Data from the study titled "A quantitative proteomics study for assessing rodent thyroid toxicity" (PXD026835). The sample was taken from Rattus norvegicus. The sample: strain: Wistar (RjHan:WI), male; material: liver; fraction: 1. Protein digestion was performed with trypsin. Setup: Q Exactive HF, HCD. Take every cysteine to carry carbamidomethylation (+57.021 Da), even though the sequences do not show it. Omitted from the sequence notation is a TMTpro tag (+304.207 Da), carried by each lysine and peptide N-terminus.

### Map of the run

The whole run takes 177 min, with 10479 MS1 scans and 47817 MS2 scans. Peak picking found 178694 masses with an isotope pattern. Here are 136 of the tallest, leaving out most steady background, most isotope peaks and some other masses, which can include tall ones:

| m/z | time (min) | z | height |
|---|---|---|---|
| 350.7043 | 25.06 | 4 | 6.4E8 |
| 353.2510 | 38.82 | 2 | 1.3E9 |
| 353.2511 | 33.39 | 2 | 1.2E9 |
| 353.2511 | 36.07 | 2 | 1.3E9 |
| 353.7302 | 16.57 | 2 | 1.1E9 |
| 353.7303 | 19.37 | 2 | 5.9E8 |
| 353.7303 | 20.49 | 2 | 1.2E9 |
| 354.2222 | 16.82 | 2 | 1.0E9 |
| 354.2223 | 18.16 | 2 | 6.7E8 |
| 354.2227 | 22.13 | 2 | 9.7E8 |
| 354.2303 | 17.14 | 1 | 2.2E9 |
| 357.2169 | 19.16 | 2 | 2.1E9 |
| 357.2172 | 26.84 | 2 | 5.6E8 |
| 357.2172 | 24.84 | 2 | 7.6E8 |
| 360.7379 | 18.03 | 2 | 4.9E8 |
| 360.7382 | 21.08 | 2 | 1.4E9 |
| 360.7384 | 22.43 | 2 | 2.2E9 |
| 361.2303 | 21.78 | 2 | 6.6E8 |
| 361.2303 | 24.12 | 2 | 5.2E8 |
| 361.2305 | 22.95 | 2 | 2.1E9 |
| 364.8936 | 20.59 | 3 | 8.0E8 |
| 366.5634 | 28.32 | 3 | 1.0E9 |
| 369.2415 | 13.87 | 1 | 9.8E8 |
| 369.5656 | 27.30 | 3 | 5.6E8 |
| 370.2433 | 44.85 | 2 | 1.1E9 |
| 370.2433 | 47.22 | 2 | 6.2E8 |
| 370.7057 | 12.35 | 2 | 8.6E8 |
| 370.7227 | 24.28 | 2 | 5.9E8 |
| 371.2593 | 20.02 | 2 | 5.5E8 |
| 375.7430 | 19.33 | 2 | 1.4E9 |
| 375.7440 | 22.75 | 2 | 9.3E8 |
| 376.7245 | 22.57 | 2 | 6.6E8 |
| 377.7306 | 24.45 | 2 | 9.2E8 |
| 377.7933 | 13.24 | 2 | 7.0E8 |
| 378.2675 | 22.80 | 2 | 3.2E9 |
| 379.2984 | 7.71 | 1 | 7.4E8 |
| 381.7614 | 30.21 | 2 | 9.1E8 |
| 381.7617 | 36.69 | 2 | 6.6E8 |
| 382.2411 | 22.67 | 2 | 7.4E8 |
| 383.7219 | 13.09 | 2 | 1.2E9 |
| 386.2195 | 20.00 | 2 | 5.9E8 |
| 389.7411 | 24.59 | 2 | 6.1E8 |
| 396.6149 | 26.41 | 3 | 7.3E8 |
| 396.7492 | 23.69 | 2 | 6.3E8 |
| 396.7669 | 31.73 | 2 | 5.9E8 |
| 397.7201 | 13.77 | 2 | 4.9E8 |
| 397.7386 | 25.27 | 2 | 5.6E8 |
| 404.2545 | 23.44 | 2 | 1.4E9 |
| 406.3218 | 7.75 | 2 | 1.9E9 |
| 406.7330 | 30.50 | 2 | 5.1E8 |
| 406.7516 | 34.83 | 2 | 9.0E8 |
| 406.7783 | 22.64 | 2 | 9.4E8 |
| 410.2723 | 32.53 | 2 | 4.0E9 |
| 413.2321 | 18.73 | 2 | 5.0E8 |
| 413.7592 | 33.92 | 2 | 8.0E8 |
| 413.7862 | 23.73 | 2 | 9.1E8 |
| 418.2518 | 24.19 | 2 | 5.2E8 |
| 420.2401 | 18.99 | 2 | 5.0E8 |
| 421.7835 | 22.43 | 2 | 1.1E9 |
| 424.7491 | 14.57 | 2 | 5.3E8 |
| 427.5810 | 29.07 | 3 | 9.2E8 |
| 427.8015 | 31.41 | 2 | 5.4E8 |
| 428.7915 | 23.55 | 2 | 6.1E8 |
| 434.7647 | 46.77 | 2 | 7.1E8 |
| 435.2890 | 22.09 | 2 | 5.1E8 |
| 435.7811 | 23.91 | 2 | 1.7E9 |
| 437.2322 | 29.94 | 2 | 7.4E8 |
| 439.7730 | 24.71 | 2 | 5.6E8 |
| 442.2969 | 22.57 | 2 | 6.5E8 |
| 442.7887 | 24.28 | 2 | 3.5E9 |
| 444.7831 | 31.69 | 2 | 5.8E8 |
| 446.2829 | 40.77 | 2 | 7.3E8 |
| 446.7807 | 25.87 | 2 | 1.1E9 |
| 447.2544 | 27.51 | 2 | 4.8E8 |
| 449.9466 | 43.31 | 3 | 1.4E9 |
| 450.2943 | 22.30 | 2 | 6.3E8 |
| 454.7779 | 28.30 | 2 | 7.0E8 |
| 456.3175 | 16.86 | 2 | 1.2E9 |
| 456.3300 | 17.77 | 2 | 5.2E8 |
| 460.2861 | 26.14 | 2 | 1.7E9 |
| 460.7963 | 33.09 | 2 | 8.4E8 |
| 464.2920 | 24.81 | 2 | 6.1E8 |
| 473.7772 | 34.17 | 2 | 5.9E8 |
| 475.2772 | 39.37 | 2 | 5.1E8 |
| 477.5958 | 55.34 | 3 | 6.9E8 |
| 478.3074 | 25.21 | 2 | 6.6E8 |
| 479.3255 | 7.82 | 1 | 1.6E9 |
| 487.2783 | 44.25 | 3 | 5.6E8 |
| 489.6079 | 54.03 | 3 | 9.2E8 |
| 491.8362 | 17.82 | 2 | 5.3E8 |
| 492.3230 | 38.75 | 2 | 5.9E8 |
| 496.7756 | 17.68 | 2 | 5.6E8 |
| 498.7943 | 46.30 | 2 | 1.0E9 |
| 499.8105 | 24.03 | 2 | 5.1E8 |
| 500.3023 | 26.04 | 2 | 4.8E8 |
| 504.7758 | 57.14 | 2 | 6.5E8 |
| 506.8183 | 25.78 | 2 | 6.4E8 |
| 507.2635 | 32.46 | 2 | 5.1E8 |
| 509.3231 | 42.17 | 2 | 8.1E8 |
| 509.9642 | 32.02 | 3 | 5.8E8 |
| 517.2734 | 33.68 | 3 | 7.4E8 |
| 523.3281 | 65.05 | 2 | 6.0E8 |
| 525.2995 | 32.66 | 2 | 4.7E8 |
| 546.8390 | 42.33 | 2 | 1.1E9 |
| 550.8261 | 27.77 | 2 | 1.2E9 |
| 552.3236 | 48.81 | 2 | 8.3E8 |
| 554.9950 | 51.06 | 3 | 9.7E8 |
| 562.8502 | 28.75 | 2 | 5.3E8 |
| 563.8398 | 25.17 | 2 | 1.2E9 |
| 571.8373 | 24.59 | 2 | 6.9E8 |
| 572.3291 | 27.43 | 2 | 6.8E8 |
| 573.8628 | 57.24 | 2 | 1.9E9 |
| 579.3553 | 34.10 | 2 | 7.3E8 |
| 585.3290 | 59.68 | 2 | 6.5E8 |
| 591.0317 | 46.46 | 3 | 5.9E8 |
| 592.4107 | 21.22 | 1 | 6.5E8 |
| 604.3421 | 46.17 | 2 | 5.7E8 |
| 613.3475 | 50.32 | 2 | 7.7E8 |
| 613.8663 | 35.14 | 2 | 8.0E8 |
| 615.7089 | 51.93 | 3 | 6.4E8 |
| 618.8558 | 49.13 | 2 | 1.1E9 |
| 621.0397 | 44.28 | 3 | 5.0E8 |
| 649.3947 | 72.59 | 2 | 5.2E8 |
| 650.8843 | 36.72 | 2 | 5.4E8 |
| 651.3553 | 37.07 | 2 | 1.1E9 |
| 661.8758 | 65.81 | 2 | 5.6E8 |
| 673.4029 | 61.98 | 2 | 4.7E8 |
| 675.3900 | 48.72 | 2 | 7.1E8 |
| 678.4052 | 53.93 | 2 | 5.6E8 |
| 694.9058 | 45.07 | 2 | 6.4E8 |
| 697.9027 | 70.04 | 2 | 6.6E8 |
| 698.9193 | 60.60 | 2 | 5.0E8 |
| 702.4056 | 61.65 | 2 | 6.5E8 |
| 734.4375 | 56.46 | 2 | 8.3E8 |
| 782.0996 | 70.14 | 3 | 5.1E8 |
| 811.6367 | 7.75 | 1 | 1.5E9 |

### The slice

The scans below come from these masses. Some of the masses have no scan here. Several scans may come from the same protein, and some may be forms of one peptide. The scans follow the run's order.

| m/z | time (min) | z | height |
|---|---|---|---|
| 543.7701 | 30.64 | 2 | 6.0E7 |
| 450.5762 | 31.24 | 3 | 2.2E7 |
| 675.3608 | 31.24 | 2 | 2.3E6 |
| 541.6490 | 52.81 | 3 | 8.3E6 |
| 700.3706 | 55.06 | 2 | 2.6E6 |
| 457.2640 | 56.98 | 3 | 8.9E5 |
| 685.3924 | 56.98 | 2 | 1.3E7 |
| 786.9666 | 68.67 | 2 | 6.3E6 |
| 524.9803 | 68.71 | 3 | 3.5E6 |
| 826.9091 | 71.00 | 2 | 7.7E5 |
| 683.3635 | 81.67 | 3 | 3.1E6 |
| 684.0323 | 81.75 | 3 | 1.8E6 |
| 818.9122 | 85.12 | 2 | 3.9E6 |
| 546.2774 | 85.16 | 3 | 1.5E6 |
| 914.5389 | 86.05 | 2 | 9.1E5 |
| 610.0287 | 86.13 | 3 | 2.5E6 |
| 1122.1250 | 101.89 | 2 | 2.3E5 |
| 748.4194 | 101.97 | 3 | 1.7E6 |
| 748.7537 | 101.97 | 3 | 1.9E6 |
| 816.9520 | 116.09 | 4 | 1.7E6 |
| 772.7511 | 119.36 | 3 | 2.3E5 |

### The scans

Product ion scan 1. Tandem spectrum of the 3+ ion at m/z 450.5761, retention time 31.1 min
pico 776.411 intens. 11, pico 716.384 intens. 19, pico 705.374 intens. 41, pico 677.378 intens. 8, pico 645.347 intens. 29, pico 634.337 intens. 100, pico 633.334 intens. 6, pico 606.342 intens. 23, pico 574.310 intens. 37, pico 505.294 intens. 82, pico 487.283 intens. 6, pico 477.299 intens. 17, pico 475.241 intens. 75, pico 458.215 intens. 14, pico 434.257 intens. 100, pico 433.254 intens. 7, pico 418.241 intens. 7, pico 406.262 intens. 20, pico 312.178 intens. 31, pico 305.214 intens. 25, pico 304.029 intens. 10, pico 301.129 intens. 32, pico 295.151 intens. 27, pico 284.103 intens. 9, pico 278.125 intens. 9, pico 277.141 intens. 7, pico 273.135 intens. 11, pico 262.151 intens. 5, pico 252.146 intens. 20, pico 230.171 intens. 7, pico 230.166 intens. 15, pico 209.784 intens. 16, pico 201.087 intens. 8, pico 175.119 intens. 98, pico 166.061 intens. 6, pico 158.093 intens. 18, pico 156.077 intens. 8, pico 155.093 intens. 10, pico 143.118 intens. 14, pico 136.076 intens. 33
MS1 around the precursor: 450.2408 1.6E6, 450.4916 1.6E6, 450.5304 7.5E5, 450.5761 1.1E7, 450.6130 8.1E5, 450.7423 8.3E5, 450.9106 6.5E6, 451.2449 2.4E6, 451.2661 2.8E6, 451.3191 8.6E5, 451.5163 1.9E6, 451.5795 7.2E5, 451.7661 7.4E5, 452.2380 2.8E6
Potential peptides:
1. EAEAAVYHR (high)
Protein: Pyruvate kinase PKLR (Pklr, P12928)
Peaks accounted for:
b3+: 634.337
b1+: 434.257
y1+: 175.119
b2+: 505.294
y3+: 475.241
b4+: 705.374
y4+: 574.310
immonium Y: 136.076
int(YH): 301.129
y2+: 312.178
y5+: 645.347
y2-NH3+: 295.151
whole tag: 305.214
a3+: 606.342
a1+: 406.262
y6+: 716.384
y1-NH3+: 158.093
a2+: 477.299
y3-NH3+: 458.215
b5+: 776.411
int(YH-CO): 273.135
int(AE): 201.087
a4+: 677.378
b2-H2O+: 487.283

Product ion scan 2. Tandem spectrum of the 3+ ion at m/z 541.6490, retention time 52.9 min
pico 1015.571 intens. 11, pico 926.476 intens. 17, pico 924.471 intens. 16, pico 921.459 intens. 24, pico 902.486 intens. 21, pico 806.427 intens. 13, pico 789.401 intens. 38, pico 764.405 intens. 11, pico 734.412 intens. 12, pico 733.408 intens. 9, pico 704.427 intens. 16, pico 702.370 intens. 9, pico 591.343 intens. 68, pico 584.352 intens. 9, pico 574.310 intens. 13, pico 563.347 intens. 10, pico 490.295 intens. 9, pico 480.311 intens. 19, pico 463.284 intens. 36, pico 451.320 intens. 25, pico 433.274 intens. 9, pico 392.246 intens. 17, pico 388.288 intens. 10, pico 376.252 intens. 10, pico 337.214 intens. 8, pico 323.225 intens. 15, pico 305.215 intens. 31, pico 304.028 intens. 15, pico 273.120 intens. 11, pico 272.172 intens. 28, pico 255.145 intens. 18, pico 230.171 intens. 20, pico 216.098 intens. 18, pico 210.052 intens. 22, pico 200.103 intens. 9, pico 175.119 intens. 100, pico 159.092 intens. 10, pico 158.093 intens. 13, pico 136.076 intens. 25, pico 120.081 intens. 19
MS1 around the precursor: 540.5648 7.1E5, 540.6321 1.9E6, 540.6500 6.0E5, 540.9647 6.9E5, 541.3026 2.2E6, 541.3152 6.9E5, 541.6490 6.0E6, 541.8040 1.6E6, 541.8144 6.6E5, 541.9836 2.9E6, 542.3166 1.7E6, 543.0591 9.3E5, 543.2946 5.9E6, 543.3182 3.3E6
Potential peptides:
1. SAQLLSQYRPR (high)
Protein: Pyruvate kinase PKLR (Pklr, P12928)
Peaks accounted for:
y1+: 175.119
b3+: 591.343
y6-NH3+: 789.401
b2+: 463.284
whole tag: 305.215
y2+: 272.172
immonium Y: 136.076
y7-NH3+: 902.486
y2-NH3+: 255.145
int(SQ): 216.098
b1+: 392.246
b4+: 704.427
y6+: 806.427
b3-NH3+: 574.310
y1-NH3+: 158.093
b7-NH3+: 1015.571
a3+: 563.347
y5-NH3+: 702.370
int(AQ): 200.103

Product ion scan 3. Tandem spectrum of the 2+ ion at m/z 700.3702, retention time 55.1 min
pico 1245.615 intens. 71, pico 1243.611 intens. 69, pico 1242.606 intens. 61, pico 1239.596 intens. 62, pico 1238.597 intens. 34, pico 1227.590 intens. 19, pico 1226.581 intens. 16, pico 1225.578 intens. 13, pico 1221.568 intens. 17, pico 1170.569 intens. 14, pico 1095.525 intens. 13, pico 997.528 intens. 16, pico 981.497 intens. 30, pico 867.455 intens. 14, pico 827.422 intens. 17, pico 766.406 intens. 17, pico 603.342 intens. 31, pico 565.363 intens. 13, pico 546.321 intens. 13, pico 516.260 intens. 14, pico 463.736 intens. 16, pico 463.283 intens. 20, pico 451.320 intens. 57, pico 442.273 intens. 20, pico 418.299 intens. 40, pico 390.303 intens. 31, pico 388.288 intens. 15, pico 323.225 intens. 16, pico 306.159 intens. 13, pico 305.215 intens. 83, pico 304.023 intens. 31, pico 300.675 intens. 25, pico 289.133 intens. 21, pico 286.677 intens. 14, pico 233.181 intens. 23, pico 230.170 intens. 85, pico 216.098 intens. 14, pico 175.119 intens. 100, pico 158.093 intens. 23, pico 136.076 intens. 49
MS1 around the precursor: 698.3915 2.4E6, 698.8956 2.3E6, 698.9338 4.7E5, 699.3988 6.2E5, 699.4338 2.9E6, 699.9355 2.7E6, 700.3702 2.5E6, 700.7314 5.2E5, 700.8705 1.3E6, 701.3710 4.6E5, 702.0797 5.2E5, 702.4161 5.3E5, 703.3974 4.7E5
Potential peptides:
1. PGSGYTNIMR (high)
Protein: Pyruvate kinase PKLR (Pklr, P12928)
Peaks accounted for:
y1+: 175.119
whole tag: 305.215
immonium Y: 136.076
b4+: 603.342
b7+: 981.497
y1-NH3+: 158.093
y2-NH3+: 289.133
b5+: 766.406
b6+: 867.455
y4-NH3+: 516.260
y2+: 306.159
b3+: 546.321

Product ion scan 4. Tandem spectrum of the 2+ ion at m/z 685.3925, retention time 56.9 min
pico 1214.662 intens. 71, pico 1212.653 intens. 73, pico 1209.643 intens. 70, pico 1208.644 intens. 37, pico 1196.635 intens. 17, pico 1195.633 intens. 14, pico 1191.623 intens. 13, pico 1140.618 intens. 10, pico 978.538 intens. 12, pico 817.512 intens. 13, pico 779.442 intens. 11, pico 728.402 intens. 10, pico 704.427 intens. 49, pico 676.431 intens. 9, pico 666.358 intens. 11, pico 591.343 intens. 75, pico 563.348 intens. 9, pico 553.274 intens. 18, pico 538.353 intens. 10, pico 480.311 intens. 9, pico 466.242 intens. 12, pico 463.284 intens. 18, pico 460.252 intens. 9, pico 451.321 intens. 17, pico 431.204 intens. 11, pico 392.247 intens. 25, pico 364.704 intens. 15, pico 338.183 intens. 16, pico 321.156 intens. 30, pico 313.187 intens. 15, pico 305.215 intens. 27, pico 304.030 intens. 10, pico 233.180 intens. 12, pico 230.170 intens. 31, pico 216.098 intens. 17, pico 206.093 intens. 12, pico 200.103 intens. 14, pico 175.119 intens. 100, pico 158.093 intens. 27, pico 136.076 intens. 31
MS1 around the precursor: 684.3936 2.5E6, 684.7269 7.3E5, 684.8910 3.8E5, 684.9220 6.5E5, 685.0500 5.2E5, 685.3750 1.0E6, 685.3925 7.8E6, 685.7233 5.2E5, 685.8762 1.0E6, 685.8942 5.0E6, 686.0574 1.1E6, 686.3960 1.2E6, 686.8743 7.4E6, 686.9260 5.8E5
Relative to scan 2, this peptide measures about 253.15 Da lighter. Shared peaks include scan 2's b1+, b2+, b3+, b4+ and y1+. Moved by the same mass: that scan's y6+ to 553.274 (y4+ here).
Potential peptides:
1. SAQLLSQYR (high)
Protein: Pyruvate kinase PKLR (Pklr, P12928)
Peaks accounted for:
y1+: 175.119
b3+: 591.343
b4+: 704.427
immonium Y: 136.076
y2-NH3+: 321.156
y1-NH3+: 158.093
whole tag: 305.215
b1+: 392.247
b2+: 463.284
y4+: 553.274
int(SQ): 216.098
y2+: 338.183
int(AQL): 313.187
int(AQ): 200.103
b5+: 817.512
y3+: 466.242
y8+: 978.538
y6+: 779.442
y5+: 666.358
a4+: 676.431
a3+: 563.348

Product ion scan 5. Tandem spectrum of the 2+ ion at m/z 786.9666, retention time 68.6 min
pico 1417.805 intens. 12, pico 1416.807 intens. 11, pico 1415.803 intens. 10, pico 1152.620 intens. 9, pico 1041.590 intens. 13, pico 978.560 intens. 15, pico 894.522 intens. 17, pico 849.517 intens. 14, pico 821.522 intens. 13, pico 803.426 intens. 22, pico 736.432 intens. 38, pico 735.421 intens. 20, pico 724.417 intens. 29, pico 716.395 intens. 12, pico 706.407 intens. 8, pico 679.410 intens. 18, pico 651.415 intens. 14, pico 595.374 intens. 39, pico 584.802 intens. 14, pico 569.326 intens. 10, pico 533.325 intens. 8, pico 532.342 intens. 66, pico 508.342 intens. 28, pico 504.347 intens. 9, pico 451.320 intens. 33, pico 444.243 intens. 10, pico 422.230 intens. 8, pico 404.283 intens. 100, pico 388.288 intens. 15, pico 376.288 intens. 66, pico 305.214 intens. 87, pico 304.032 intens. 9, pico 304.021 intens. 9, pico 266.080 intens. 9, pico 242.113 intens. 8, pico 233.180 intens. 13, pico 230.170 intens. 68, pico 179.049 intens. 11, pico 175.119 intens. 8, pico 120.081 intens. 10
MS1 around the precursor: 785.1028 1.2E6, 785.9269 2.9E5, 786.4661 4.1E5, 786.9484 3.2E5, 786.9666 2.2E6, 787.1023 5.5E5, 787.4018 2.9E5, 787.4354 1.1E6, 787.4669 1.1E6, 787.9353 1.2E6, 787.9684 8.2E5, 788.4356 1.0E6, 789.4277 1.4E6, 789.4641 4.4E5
Potential peptides:
1. VQFGIESGK (high)
Protein: Pyruvate kinase PKLR (Pklr, P12928)
Peaks accounted for:
b1+: 404.283
whole tag: 305.214
a1+: 376.288
b2+: 532.342
y3+: 595.374
b4+: 736.432
y1+: 451.320
y4+: 724.417
y2+: 508.342
b3+: 679.410
y6+: 894.522
b6+: 978.560
a3+: 651.415
b5+: 849.517
a5+: 821.522
y7+: 1041.590
immonium F: 120.081
a2+: 504.347
y8-NH3+: 1152.620
y4-H2O+: 706.407

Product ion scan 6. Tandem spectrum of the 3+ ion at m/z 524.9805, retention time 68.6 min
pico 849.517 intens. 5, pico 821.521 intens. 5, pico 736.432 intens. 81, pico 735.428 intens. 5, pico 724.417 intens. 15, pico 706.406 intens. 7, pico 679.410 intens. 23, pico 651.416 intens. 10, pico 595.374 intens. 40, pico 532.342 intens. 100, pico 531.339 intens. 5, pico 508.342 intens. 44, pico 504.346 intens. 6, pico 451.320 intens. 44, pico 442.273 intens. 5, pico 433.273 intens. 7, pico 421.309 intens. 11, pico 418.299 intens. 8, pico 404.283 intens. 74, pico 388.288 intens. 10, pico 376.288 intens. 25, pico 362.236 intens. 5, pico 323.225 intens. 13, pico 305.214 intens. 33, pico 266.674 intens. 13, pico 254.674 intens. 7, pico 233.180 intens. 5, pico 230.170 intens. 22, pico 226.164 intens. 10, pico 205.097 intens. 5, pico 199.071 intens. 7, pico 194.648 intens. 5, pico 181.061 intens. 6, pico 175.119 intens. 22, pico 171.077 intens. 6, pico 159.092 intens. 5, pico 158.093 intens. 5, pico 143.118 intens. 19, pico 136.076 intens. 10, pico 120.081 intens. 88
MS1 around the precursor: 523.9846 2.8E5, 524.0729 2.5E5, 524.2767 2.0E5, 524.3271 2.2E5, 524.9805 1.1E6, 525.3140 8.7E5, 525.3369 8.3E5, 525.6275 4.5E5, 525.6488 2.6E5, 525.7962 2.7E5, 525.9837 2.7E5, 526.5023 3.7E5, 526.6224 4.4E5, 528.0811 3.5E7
The same neutral mass as scan 5, in a different charge state and at about the same time. Recurring here: scan 5's b2+, b3+, b4+, b5+, y1+, y2+, y3+ and y4+.
Potential peptides:
1. VQFGIESGK (high)
Protein: Pyruvate kinase PKLR (Pklr, P12928)
Peaks accounted for:
b2+: 532.342
immonium F: 120.081
b4+: 736.432
b1+: 404.283
y1+: 451.320
y2+: 508.342
y3+: 595.374
whole tag: 305.214
a1+: 376.288
b3+: 679.410
y4+: 724.417
y1++: 226.164
a3+: 651.416
y2++: 254.674
y4-H2O+: 706.406
a2+: 504.346
b5+: 849.517
a5+: 821.521
int(FG): 205.097

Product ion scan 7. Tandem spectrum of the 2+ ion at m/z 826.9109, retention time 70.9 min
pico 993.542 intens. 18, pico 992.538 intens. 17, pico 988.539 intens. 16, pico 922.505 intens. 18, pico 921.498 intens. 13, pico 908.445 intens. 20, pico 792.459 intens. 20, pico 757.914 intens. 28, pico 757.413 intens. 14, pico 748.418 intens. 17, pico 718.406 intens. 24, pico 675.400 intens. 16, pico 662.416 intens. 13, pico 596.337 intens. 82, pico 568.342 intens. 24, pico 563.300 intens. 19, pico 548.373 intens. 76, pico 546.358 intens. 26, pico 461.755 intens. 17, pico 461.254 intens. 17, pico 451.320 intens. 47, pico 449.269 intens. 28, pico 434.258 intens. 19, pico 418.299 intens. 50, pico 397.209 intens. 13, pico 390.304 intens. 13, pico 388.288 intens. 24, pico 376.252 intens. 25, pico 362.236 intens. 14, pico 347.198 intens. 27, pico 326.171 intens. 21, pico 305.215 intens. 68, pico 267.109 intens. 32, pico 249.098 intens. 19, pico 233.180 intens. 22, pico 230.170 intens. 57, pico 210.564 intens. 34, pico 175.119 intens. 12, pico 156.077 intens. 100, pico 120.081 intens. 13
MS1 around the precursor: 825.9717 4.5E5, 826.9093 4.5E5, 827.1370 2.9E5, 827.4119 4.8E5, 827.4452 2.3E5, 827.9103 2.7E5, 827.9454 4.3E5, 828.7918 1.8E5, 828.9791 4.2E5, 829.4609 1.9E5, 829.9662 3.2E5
Potential peptides:
1. GSFPVEAVM(+15.99)MQH (low)
2. GSFPVEAVMM(+15.99)QH (low)
Same sequence; the site is what is uncertain.
Protein: Pyruvate kinase PKLR (Pklr, P12928)
Peaks accounted for under the best match:
y1+: 156.077
b3+: 596.337
whole tag: 305.215
y2-NH3+: 267.109
b2+: 449.269
a3+: 568.342
int(PVE): 326.171
b5+: 792.459
b7+ M+1: 993.542
b7+: 992.538
b1+: 362.236
immonium F: 120.081
int(PVEA): 397.209
b6+: 921.498

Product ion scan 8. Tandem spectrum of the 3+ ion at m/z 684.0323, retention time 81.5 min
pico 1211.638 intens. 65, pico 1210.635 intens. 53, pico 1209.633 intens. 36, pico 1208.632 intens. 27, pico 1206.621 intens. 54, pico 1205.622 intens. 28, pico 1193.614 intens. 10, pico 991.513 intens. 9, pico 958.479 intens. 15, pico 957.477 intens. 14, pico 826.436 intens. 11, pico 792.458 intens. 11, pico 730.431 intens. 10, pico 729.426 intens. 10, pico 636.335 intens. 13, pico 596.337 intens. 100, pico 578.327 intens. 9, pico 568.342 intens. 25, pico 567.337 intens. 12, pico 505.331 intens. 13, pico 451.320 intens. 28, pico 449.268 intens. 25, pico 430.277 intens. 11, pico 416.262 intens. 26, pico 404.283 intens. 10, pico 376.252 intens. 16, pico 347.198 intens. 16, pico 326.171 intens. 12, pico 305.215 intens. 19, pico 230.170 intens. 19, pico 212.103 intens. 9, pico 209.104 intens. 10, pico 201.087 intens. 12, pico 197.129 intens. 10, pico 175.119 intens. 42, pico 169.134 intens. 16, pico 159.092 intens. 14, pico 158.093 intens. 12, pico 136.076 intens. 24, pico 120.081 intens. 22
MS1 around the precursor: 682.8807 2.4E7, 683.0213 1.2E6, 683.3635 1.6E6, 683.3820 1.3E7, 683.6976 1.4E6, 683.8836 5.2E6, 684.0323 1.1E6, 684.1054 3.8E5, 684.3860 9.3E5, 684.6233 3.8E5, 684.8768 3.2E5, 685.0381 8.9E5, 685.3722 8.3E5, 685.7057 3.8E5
Potential peptides:
1. GSFPVEAVMMQHAIAR via the M+2 peak (high)
Protein: Pyruvate kinase PKLR (Pklr, P12928)
Peaks accounted for:
b3+: 596.337
y1+: 175.119
b2+: 449.268
a3+: 568.342
immonium F: 120.081
whole tag: 305.215
y8+ M+1: 958.479
y8+: 957.477
int(PVE): 326.171
y1-NH3+: 158.093
y5+: 567.337
y4+: 430.277
y7+: 826.436
b5+: 792.458
b3-H2O+: 578.327

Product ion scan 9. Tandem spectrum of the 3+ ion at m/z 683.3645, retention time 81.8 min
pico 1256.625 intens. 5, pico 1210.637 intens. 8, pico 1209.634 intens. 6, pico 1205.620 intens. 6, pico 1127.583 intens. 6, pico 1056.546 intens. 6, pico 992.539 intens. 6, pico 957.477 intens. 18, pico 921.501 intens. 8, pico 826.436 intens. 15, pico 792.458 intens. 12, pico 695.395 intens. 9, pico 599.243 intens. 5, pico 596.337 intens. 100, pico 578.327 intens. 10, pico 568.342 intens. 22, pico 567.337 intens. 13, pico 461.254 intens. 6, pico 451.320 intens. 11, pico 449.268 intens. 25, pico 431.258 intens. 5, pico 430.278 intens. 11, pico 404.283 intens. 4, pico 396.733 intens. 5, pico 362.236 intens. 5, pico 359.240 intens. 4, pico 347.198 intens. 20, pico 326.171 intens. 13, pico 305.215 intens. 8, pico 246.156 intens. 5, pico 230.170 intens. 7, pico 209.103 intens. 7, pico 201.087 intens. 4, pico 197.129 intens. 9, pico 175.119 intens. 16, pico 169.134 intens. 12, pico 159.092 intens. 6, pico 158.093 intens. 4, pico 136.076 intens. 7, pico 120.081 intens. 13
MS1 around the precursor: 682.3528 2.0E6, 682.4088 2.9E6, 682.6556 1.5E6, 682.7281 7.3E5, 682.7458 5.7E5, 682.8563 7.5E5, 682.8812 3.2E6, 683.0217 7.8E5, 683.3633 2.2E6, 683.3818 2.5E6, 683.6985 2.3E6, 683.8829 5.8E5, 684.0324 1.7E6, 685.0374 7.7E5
Potential peptides:
1. GSFPVEAVMMQHAIAR (high)
Protein: Pyruvate kinase PKLR (Pklr, P12928)
Peaks accounted for:
b3+: 596.337
b2+: 449.268
a3+: 568.342
y8+: 957.477
y1+: 175.119
y7+: 826.436
int(PVE): 326.171
immonium F: 120.081
y5+: 567.337
b5+: 792.458
int(PV-CO): 169.134
y4+: 430.278
b3-H2O+: 578.327
y6+: 695.395
int(PV): 197.129
whole tag: 305.215
b6+: 921.501
int(HA): 209.103
y9+: 1056.546
b7+: 992.539
y10+: 1127.583
y2+: 246.156
b2-H2O+: 431.258
y11+: 1256.625
b1+: 362.236
y3+: 359.240
int(EA): 201.087
y1-NH3+: 158.093

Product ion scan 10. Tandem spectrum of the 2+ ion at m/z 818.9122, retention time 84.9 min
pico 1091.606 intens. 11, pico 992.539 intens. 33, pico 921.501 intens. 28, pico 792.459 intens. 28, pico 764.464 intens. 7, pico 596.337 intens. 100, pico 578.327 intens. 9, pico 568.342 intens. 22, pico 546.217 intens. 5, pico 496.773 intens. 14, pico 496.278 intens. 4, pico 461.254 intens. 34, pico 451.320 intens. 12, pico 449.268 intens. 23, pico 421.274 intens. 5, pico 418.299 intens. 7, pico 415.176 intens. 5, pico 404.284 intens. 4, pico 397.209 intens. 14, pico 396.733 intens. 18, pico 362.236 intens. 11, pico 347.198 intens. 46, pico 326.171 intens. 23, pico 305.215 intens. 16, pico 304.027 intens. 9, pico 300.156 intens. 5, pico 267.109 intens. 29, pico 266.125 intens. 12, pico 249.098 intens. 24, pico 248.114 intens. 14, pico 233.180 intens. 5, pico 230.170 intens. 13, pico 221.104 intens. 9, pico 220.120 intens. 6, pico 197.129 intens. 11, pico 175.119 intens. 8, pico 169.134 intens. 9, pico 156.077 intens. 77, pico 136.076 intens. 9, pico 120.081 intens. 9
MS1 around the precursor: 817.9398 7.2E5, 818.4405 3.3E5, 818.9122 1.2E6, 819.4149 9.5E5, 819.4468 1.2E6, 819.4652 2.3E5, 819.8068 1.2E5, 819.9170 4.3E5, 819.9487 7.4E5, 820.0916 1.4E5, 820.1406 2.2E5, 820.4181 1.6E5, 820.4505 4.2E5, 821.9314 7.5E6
Against scan 9, the neutral mass is about 411.26 Da lighter. Shared peaks include scan 9's b1+, b2+, b3+, b5+, b6+ and b7+. Shifted by that mass: that scan's y5+ to 156.077 (y1+ here), y7+ to 415.176 (y3+ here), y8+ to 546.217 (y4+ here).
Potential peptides:
1. GSFPVEAVMMQH (high)
Protein: Pyruvate kinase PKLR (Pklr, P12928)
Peaks accounted for:
b3+: 596.337
y1+: 156.077
b7+: 992.539
y2-NH3+: 267.109
b5+: 792.459
b6+: 921.501
int(PVE): 326.171
b2+: 449.268
a3+: 568.342
whole tag: 305.215
int(PVEA): 397.209
y2-H2O+: 266.125
b8+: 1091.606
int(PV): 197.129
b1+: 362.236
b3-H2O+: 578.327
int(PV-CO): 169.134
immonium F: 120.081
a5+: 764.464
y4+: 546.217
a2+: 421.274
int(VEA): 300.156
y3+: 415.176
int(PVEAV): 496.278

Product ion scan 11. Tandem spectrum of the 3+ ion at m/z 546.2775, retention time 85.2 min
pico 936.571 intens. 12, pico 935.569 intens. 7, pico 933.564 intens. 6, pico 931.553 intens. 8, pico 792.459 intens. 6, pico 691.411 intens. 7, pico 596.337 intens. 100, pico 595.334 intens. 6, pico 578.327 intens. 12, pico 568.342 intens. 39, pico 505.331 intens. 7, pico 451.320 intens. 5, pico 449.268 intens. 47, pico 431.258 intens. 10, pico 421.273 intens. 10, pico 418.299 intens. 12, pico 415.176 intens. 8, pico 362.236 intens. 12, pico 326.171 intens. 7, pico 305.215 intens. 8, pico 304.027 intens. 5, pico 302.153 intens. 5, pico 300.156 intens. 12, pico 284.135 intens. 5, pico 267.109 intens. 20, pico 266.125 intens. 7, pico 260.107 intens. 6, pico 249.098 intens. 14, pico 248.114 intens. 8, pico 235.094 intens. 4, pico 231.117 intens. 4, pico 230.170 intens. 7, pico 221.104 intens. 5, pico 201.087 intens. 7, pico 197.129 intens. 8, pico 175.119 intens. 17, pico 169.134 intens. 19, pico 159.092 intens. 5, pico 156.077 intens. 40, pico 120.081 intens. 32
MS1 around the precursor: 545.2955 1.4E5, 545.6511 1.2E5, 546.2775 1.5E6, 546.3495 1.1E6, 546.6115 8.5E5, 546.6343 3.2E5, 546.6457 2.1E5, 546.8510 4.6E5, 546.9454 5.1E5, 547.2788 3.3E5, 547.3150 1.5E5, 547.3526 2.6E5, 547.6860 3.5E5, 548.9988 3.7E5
The same neutral mass as scan 10, in a different charge state and at about the same time. Shared peaks include scan 10's b1+, b2+, b3+, b5+, y1+ and y3+.
Potential peptides:
1. GSFPVEAVMMQH (high)
Protein: Pyruvate kinase PKLR (Pklr, P12928)
Peaks accounted for:
b3+: 596.337
b2+: 449.268
y1+: 156.077
a3+: 568.342
immonium F: 120.081
y2-NH3+: 267.109
int(PV-CO): 169.134
b1+: 362.236
int(VEA): 300.156
b3-H2O+: 578.327
b2-H2O+: 431.258
a2+: 421.273
whole tag: 305.215
int(PV): 197.129
y3+: 415.176
y2-H2O+: 266.125
int(EA): 201.087
int(PVE): 326.171
b5+: 792.459
int(MQ): 260.107
int(AVM): 302.153
y2+: 284.135
int(VM): 231.117

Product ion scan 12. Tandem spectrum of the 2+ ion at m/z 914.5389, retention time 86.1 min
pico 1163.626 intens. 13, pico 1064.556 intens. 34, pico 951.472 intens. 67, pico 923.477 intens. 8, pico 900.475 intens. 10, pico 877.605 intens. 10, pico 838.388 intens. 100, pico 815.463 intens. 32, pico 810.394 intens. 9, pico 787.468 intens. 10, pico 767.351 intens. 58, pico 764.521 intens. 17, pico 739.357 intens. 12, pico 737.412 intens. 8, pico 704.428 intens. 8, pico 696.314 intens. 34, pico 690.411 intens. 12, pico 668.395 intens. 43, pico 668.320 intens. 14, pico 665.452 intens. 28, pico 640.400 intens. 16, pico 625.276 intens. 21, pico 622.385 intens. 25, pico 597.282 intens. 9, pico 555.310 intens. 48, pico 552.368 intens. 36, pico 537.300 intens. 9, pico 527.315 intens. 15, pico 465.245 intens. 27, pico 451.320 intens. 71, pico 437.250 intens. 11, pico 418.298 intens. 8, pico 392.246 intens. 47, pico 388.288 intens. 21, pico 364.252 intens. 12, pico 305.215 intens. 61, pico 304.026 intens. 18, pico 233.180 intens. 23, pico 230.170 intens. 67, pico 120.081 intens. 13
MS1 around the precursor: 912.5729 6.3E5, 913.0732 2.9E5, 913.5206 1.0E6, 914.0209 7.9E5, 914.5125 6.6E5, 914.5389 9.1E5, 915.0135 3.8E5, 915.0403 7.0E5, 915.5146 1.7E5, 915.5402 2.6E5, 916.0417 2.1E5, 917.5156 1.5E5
Potential peptides:
1. CCAAAIIVLTK (high)
Protein: Pyruvate kinase PKLR (Pklr, P12928)
Peaks accounted for:
b5+: 838.388
y1+: 451.320
b6+: 951.472
whole tag: 305.215
b4+: 767.351
y2+: 552.368
b3+: 696.314
b7+: 1064.556
y3+: 665.452
b1+: 465.245
b2+: 625.276
y4+: 764.521
a3+: 668.320
b8+: 1163.626
a4+: 739.357
a1+: 437.250
y5+: 877.605
a5+: 810.394
a2+: 597.282
a6+: 923.477

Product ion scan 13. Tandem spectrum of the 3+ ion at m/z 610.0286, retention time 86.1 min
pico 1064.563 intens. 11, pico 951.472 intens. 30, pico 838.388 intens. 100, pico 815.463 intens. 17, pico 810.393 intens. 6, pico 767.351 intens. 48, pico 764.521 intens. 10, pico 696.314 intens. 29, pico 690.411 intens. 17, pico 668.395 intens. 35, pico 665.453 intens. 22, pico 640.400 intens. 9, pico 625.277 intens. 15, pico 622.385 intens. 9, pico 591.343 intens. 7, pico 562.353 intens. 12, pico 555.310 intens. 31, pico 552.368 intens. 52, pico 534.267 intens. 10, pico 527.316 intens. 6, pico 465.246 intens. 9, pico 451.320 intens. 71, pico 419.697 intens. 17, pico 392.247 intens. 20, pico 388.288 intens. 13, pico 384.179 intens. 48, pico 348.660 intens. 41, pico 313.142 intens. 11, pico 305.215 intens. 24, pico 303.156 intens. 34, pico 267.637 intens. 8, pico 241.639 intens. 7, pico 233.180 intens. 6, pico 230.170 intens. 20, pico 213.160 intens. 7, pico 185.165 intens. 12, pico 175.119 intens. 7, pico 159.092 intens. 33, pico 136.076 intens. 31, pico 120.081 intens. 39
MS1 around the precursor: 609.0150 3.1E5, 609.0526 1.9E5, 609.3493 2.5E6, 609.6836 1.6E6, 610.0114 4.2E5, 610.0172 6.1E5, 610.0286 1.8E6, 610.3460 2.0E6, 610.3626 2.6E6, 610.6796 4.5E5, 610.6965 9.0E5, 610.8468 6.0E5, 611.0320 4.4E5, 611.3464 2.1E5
Same neutral mass as scan 12, in a different charge state and at about the same time. The peaks in common include that scan's b4+, b5+, b6+, b7+, y1+, y2+, y3+ and y4+.
Potential peptides:
1. CCAAAIIVLTK (high)
Protein: Pyruvate kinase PKLR (Pklr, P12928)
Peaks accounted for:
b5+: 838.388
y1+: 451.320
y2+: 552.368
b4+: 767.351
b6+: 951.472
b3+: 696.314
whole tag: 305.215
y3+: 665.453
b2+: 625.277
int(IV-CO): 185.165
b7+: 1064.563
y4+: 764.521
b1+: 465.246
int(IV): 213.160
a5+: 810.393

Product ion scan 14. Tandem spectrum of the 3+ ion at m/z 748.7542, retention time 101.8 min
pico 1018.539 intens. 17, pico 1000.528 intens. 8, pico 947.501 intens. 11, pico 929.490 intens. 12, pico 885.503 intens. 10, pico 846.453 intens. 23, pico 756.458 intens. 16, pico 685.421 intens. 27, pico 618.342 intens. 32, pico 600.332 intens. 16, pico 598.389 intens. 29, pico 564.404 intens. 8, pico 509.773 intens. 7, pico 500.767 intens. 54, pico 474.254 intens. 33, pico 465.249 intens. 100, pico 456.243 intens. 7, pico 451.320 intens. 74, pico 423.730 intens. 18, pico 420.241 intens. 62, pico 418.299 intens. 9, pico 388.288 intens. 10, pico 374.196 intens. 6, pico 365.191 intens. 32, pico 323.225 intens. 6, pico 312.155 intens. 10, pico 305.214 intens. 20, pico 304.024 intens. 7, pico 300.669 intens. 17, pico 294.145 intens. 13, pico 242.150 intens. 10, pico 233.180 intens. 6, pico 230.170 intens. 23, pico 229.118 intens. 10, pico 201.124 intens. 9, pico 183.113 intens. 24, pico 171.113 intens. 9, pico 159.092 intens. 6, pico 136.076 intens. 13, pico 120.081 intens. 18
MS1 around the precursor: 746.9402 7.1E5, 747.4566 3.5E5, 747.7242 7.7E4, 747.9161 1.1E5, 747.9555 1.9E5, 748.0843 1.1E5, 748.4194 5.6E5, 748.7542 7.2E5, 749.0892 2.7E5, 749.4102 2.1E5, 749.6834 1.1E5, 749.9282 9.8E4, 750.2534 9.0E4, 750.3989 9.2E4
Potential peptides:
1. DPTEVTAIGAVEASFK via the M+1 peak (high)
Protein: Pyruvate kinase PKLR (Pklr, P12928)
Peaks accounted for:
y1+: 451.320
b1+: 420.241
b3+: 618.342
y2+: 598.389
y3+: 685.421
int(VT-H2O): 183.113
b5+: 846.453
whole tag: 305.214
immonium F: 120.081
b7+: 1018.539
y4+: 756.458
b3-H2O+: 600.332
b6-H2O+: 929.490
b6+: 947.501
int(AIG): 242.150
y5+: 885.503
int(EV): 229.118
int(IG): 171.113
int(VT): 201.124
b7-H2O+: 1000.528

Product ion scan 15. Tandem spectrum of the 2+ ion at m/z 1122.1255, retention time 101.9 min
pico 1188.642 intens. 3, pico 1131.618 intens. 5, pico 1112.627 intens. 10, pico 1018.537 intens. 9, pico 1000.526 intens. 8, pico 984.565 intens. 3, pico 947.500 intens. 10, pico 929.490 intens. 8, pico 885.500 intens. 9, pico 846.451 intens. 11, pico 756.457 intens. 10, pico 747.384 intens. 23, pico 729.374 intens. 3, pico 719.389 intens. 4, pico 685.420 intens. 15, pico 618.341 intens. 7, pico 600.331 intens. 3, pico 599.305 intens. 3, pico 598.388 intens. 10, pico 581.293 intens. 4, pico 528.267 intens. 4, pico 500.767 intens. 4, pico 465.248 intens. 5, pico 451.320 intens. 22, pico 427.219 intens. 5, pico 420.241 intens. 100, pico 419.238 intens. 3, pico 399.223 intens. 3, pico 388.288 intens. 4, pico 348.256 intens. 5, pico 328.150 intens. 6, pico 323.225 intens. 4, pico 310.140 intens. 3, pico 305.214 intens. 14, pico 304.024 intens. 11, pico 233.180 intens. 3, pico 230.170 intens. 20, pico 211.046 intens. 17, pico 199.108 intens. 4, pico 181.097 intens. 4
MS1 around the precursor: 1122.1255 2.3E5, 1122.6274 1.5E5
Potential peptides:
1. DPTEVTAIGAVEASFK (high)
Protein: Pyruvate kinase PKLR (Pklr, P12928)
Peaks accounted for:
b1+: 420.241
b4+: 747.384
y1+: 451.320
y3+: 685.420
whole tag: 305.214
b5+: 846.451
y4+: 756.457
y2+: 598.388
b6+: 947.500
y8+: 1112.627
y5+: 885.500
b7+: 1018.537
b6-H2O+: 929.490
b7-H2O+: 1000.526
b3+: 618.341
int(PTE): 328.150
b8+: 1131.618
int(PTEV): 427.219
int(PT): 199.108
int(PT-H2O): 181.097
int(PTEVT): 528.267
a4+: 719.389
int(PTE-H2O): 310.140
y6+: 984.565
int(PTEVTA): 599.305
b9+: 1188.642
b4-H2O+: 729.374
b3-H2O+: 600.331

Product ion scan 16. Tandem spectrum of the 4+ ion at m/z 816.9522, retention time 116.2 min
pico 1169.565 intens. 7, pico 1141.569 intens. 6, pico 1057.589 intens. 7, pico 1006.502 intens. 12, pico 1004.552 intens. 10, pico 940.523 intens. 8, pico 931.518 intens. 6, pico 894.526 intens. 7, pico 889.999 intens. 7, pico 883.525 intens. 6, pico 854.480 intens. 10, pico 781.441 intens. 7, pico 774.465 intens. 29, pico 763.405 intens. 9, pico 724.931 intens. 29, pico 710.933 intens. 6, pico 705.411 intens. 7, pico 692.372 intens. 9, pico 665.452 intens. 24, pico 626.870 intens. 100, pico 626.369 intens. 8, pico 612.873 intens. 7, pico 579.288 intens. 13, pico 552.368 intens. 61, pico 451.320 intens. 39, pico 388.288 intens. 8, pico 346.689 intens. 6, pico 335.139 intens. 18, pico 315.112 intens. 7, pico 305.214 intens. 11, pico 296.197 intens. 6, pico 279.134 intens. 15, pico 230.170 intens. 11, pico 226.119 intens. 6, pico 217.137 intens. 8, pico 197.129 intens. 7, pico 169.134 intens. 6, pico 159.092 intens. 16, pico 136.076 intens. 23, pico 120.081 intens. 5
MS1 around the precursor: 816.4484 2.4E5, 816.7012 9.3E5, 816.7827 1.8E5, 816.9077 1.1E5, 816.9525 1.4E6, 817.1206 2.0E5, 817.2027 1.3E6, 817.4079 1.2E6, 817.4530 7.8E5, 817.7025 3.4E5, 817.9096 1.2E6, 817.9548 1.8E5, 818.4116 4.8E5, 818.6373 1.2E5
Potential peptides:
1. CNLAGKPVVCATQMLESMITK via the M+1 peak (high)
Protein: Pyruvate kinase PKLR (Pklr, P12928)
Peaks accounted for:
b6++: 626.870
y2+: 552.368
y1+: 451.320
b8++: 724.931
b9++: 774.465
y3+: 665.452
b2+: 579.288
whole tag: 305.214
b13++: 1004.552
b10++: 854.480
b4+: 763.405
b3+: 692.372
b12++: 940.523
b11++: 889.999
int(PV): 197.129
int(PVV): 296.197
y5+: 883.525
b12-H2O++: 931.518
int(PV-CO): 169.134

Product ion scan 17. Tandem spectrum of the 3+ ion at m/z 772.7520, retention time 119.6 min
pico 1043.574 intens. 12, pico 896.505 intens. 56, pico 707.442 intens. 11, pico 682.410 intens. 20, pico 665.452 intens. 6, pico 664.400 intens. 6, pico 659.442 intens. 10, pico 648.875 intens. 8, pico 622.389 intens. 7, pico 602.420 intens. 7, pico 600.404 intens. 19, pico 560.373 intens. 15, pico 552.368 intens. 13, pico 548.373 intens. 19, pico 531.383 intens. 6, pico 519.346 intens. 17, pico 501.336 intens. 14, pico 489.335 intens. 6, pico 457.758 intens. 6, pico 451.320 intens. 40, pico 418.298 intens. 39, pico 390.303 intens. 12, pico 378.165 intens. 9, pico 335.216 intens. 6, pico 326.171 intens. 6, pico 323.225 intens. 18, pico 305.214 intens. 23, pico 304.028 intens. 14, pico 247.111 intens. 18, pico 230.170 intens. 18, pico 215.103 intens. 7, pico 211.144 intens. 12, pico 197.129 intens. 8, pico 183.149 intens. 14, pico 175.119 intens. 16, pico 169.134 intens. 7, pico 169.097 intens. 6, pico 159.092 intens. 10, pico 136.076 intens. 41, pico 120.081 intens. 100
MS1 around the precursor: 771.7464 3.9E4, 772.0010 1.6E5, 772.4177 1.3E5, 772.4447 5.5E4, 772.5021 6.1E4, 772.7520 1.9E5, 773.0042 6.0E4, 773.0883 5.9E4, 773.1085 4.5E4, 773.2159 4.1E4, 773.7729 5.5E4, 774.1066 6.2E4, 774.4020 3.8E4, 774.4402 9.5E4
Potential peptides:
1. PVVCATQMLESMITK (low)
Protein: Pyruvate kinase PKLR (Pklr, P12928), if the peptide is right
Peaks accounted for:
y1+: 451.320
whole tag: 305.214
b3+: 600.404
b2+: 501.336
y2+: 552.368
y3+: 665.452

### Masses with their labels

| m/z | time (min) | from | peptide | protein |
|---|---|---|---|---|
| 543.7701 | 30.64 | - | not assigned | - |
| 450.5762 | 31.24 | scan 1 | EAEAAVYHR | Pklr |
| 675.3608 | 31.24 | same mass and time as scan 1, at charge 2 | EAEAAVYHR | Pklr |
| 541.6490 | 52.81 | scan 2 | SAQLLSQYRPR | Pklr |
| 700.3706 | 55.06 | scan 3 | PGSGYTNIMR | Pklr |
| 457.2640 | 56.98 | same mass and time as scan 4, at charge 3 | SAQLLSQYR | Pklr |
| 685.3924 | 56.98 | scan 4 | SAQLLSQYR | Pklr |
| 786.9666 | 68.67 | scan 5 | VQFGIESGK | Pklr |
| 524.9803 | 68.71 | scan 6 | VQFGIESGK | Pklr |
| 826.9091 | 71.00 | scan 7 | GSFPVEAVM(+15.99)MQH (site uncertain) | Pklr |
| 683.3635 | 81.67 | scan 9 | GSFPVEAVMMQHAIAR | Pklr |
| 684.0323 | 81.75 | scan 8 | GSFPVEAVMMQHAIAR via the M+2 peak | Pklr |
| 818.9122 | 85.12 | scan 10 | GSFPVEAVMMQH | Pklr |
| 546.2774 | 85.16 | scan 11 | GSFPVEAVMMQH | Pklr |
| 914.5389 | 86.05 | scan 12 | CCAAAIIVLTK | Pklr |
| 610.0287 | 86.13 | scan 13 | CCAAAIIVLTK | Pklr |
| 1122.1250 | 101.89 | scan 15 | DPTEVTAIGAVEASFK | Pklr |
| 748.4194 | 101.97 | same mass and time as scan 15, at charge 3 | DPTEVTAIGAVEASFK | Pklr |
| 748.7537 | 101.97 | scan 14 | DPTEVTAIGAVEASFK via the M+1 peak | Pklr |
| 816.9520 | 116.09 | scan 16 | CNLAGKPVVCATQMLESMITK via the M+1 peak | Pklr |
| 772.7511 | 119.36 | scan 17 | PVVCATQMLESMITK (only a guess) | Pklr, if the peptide is right |

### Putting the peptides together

- Scans 1, 2, 3, 4, 5, 6, 7, 8, 9, 10, 11, 12, 13, 14, 15 and 16: 10 peptides of Pyruvate kinase PKLR (Pklr, P12928). These scans cover residues 360-380, 411-435, 450-476, 480-490, 533-541 and 560-569 of its 574 residues. Scan 17 may belong here too.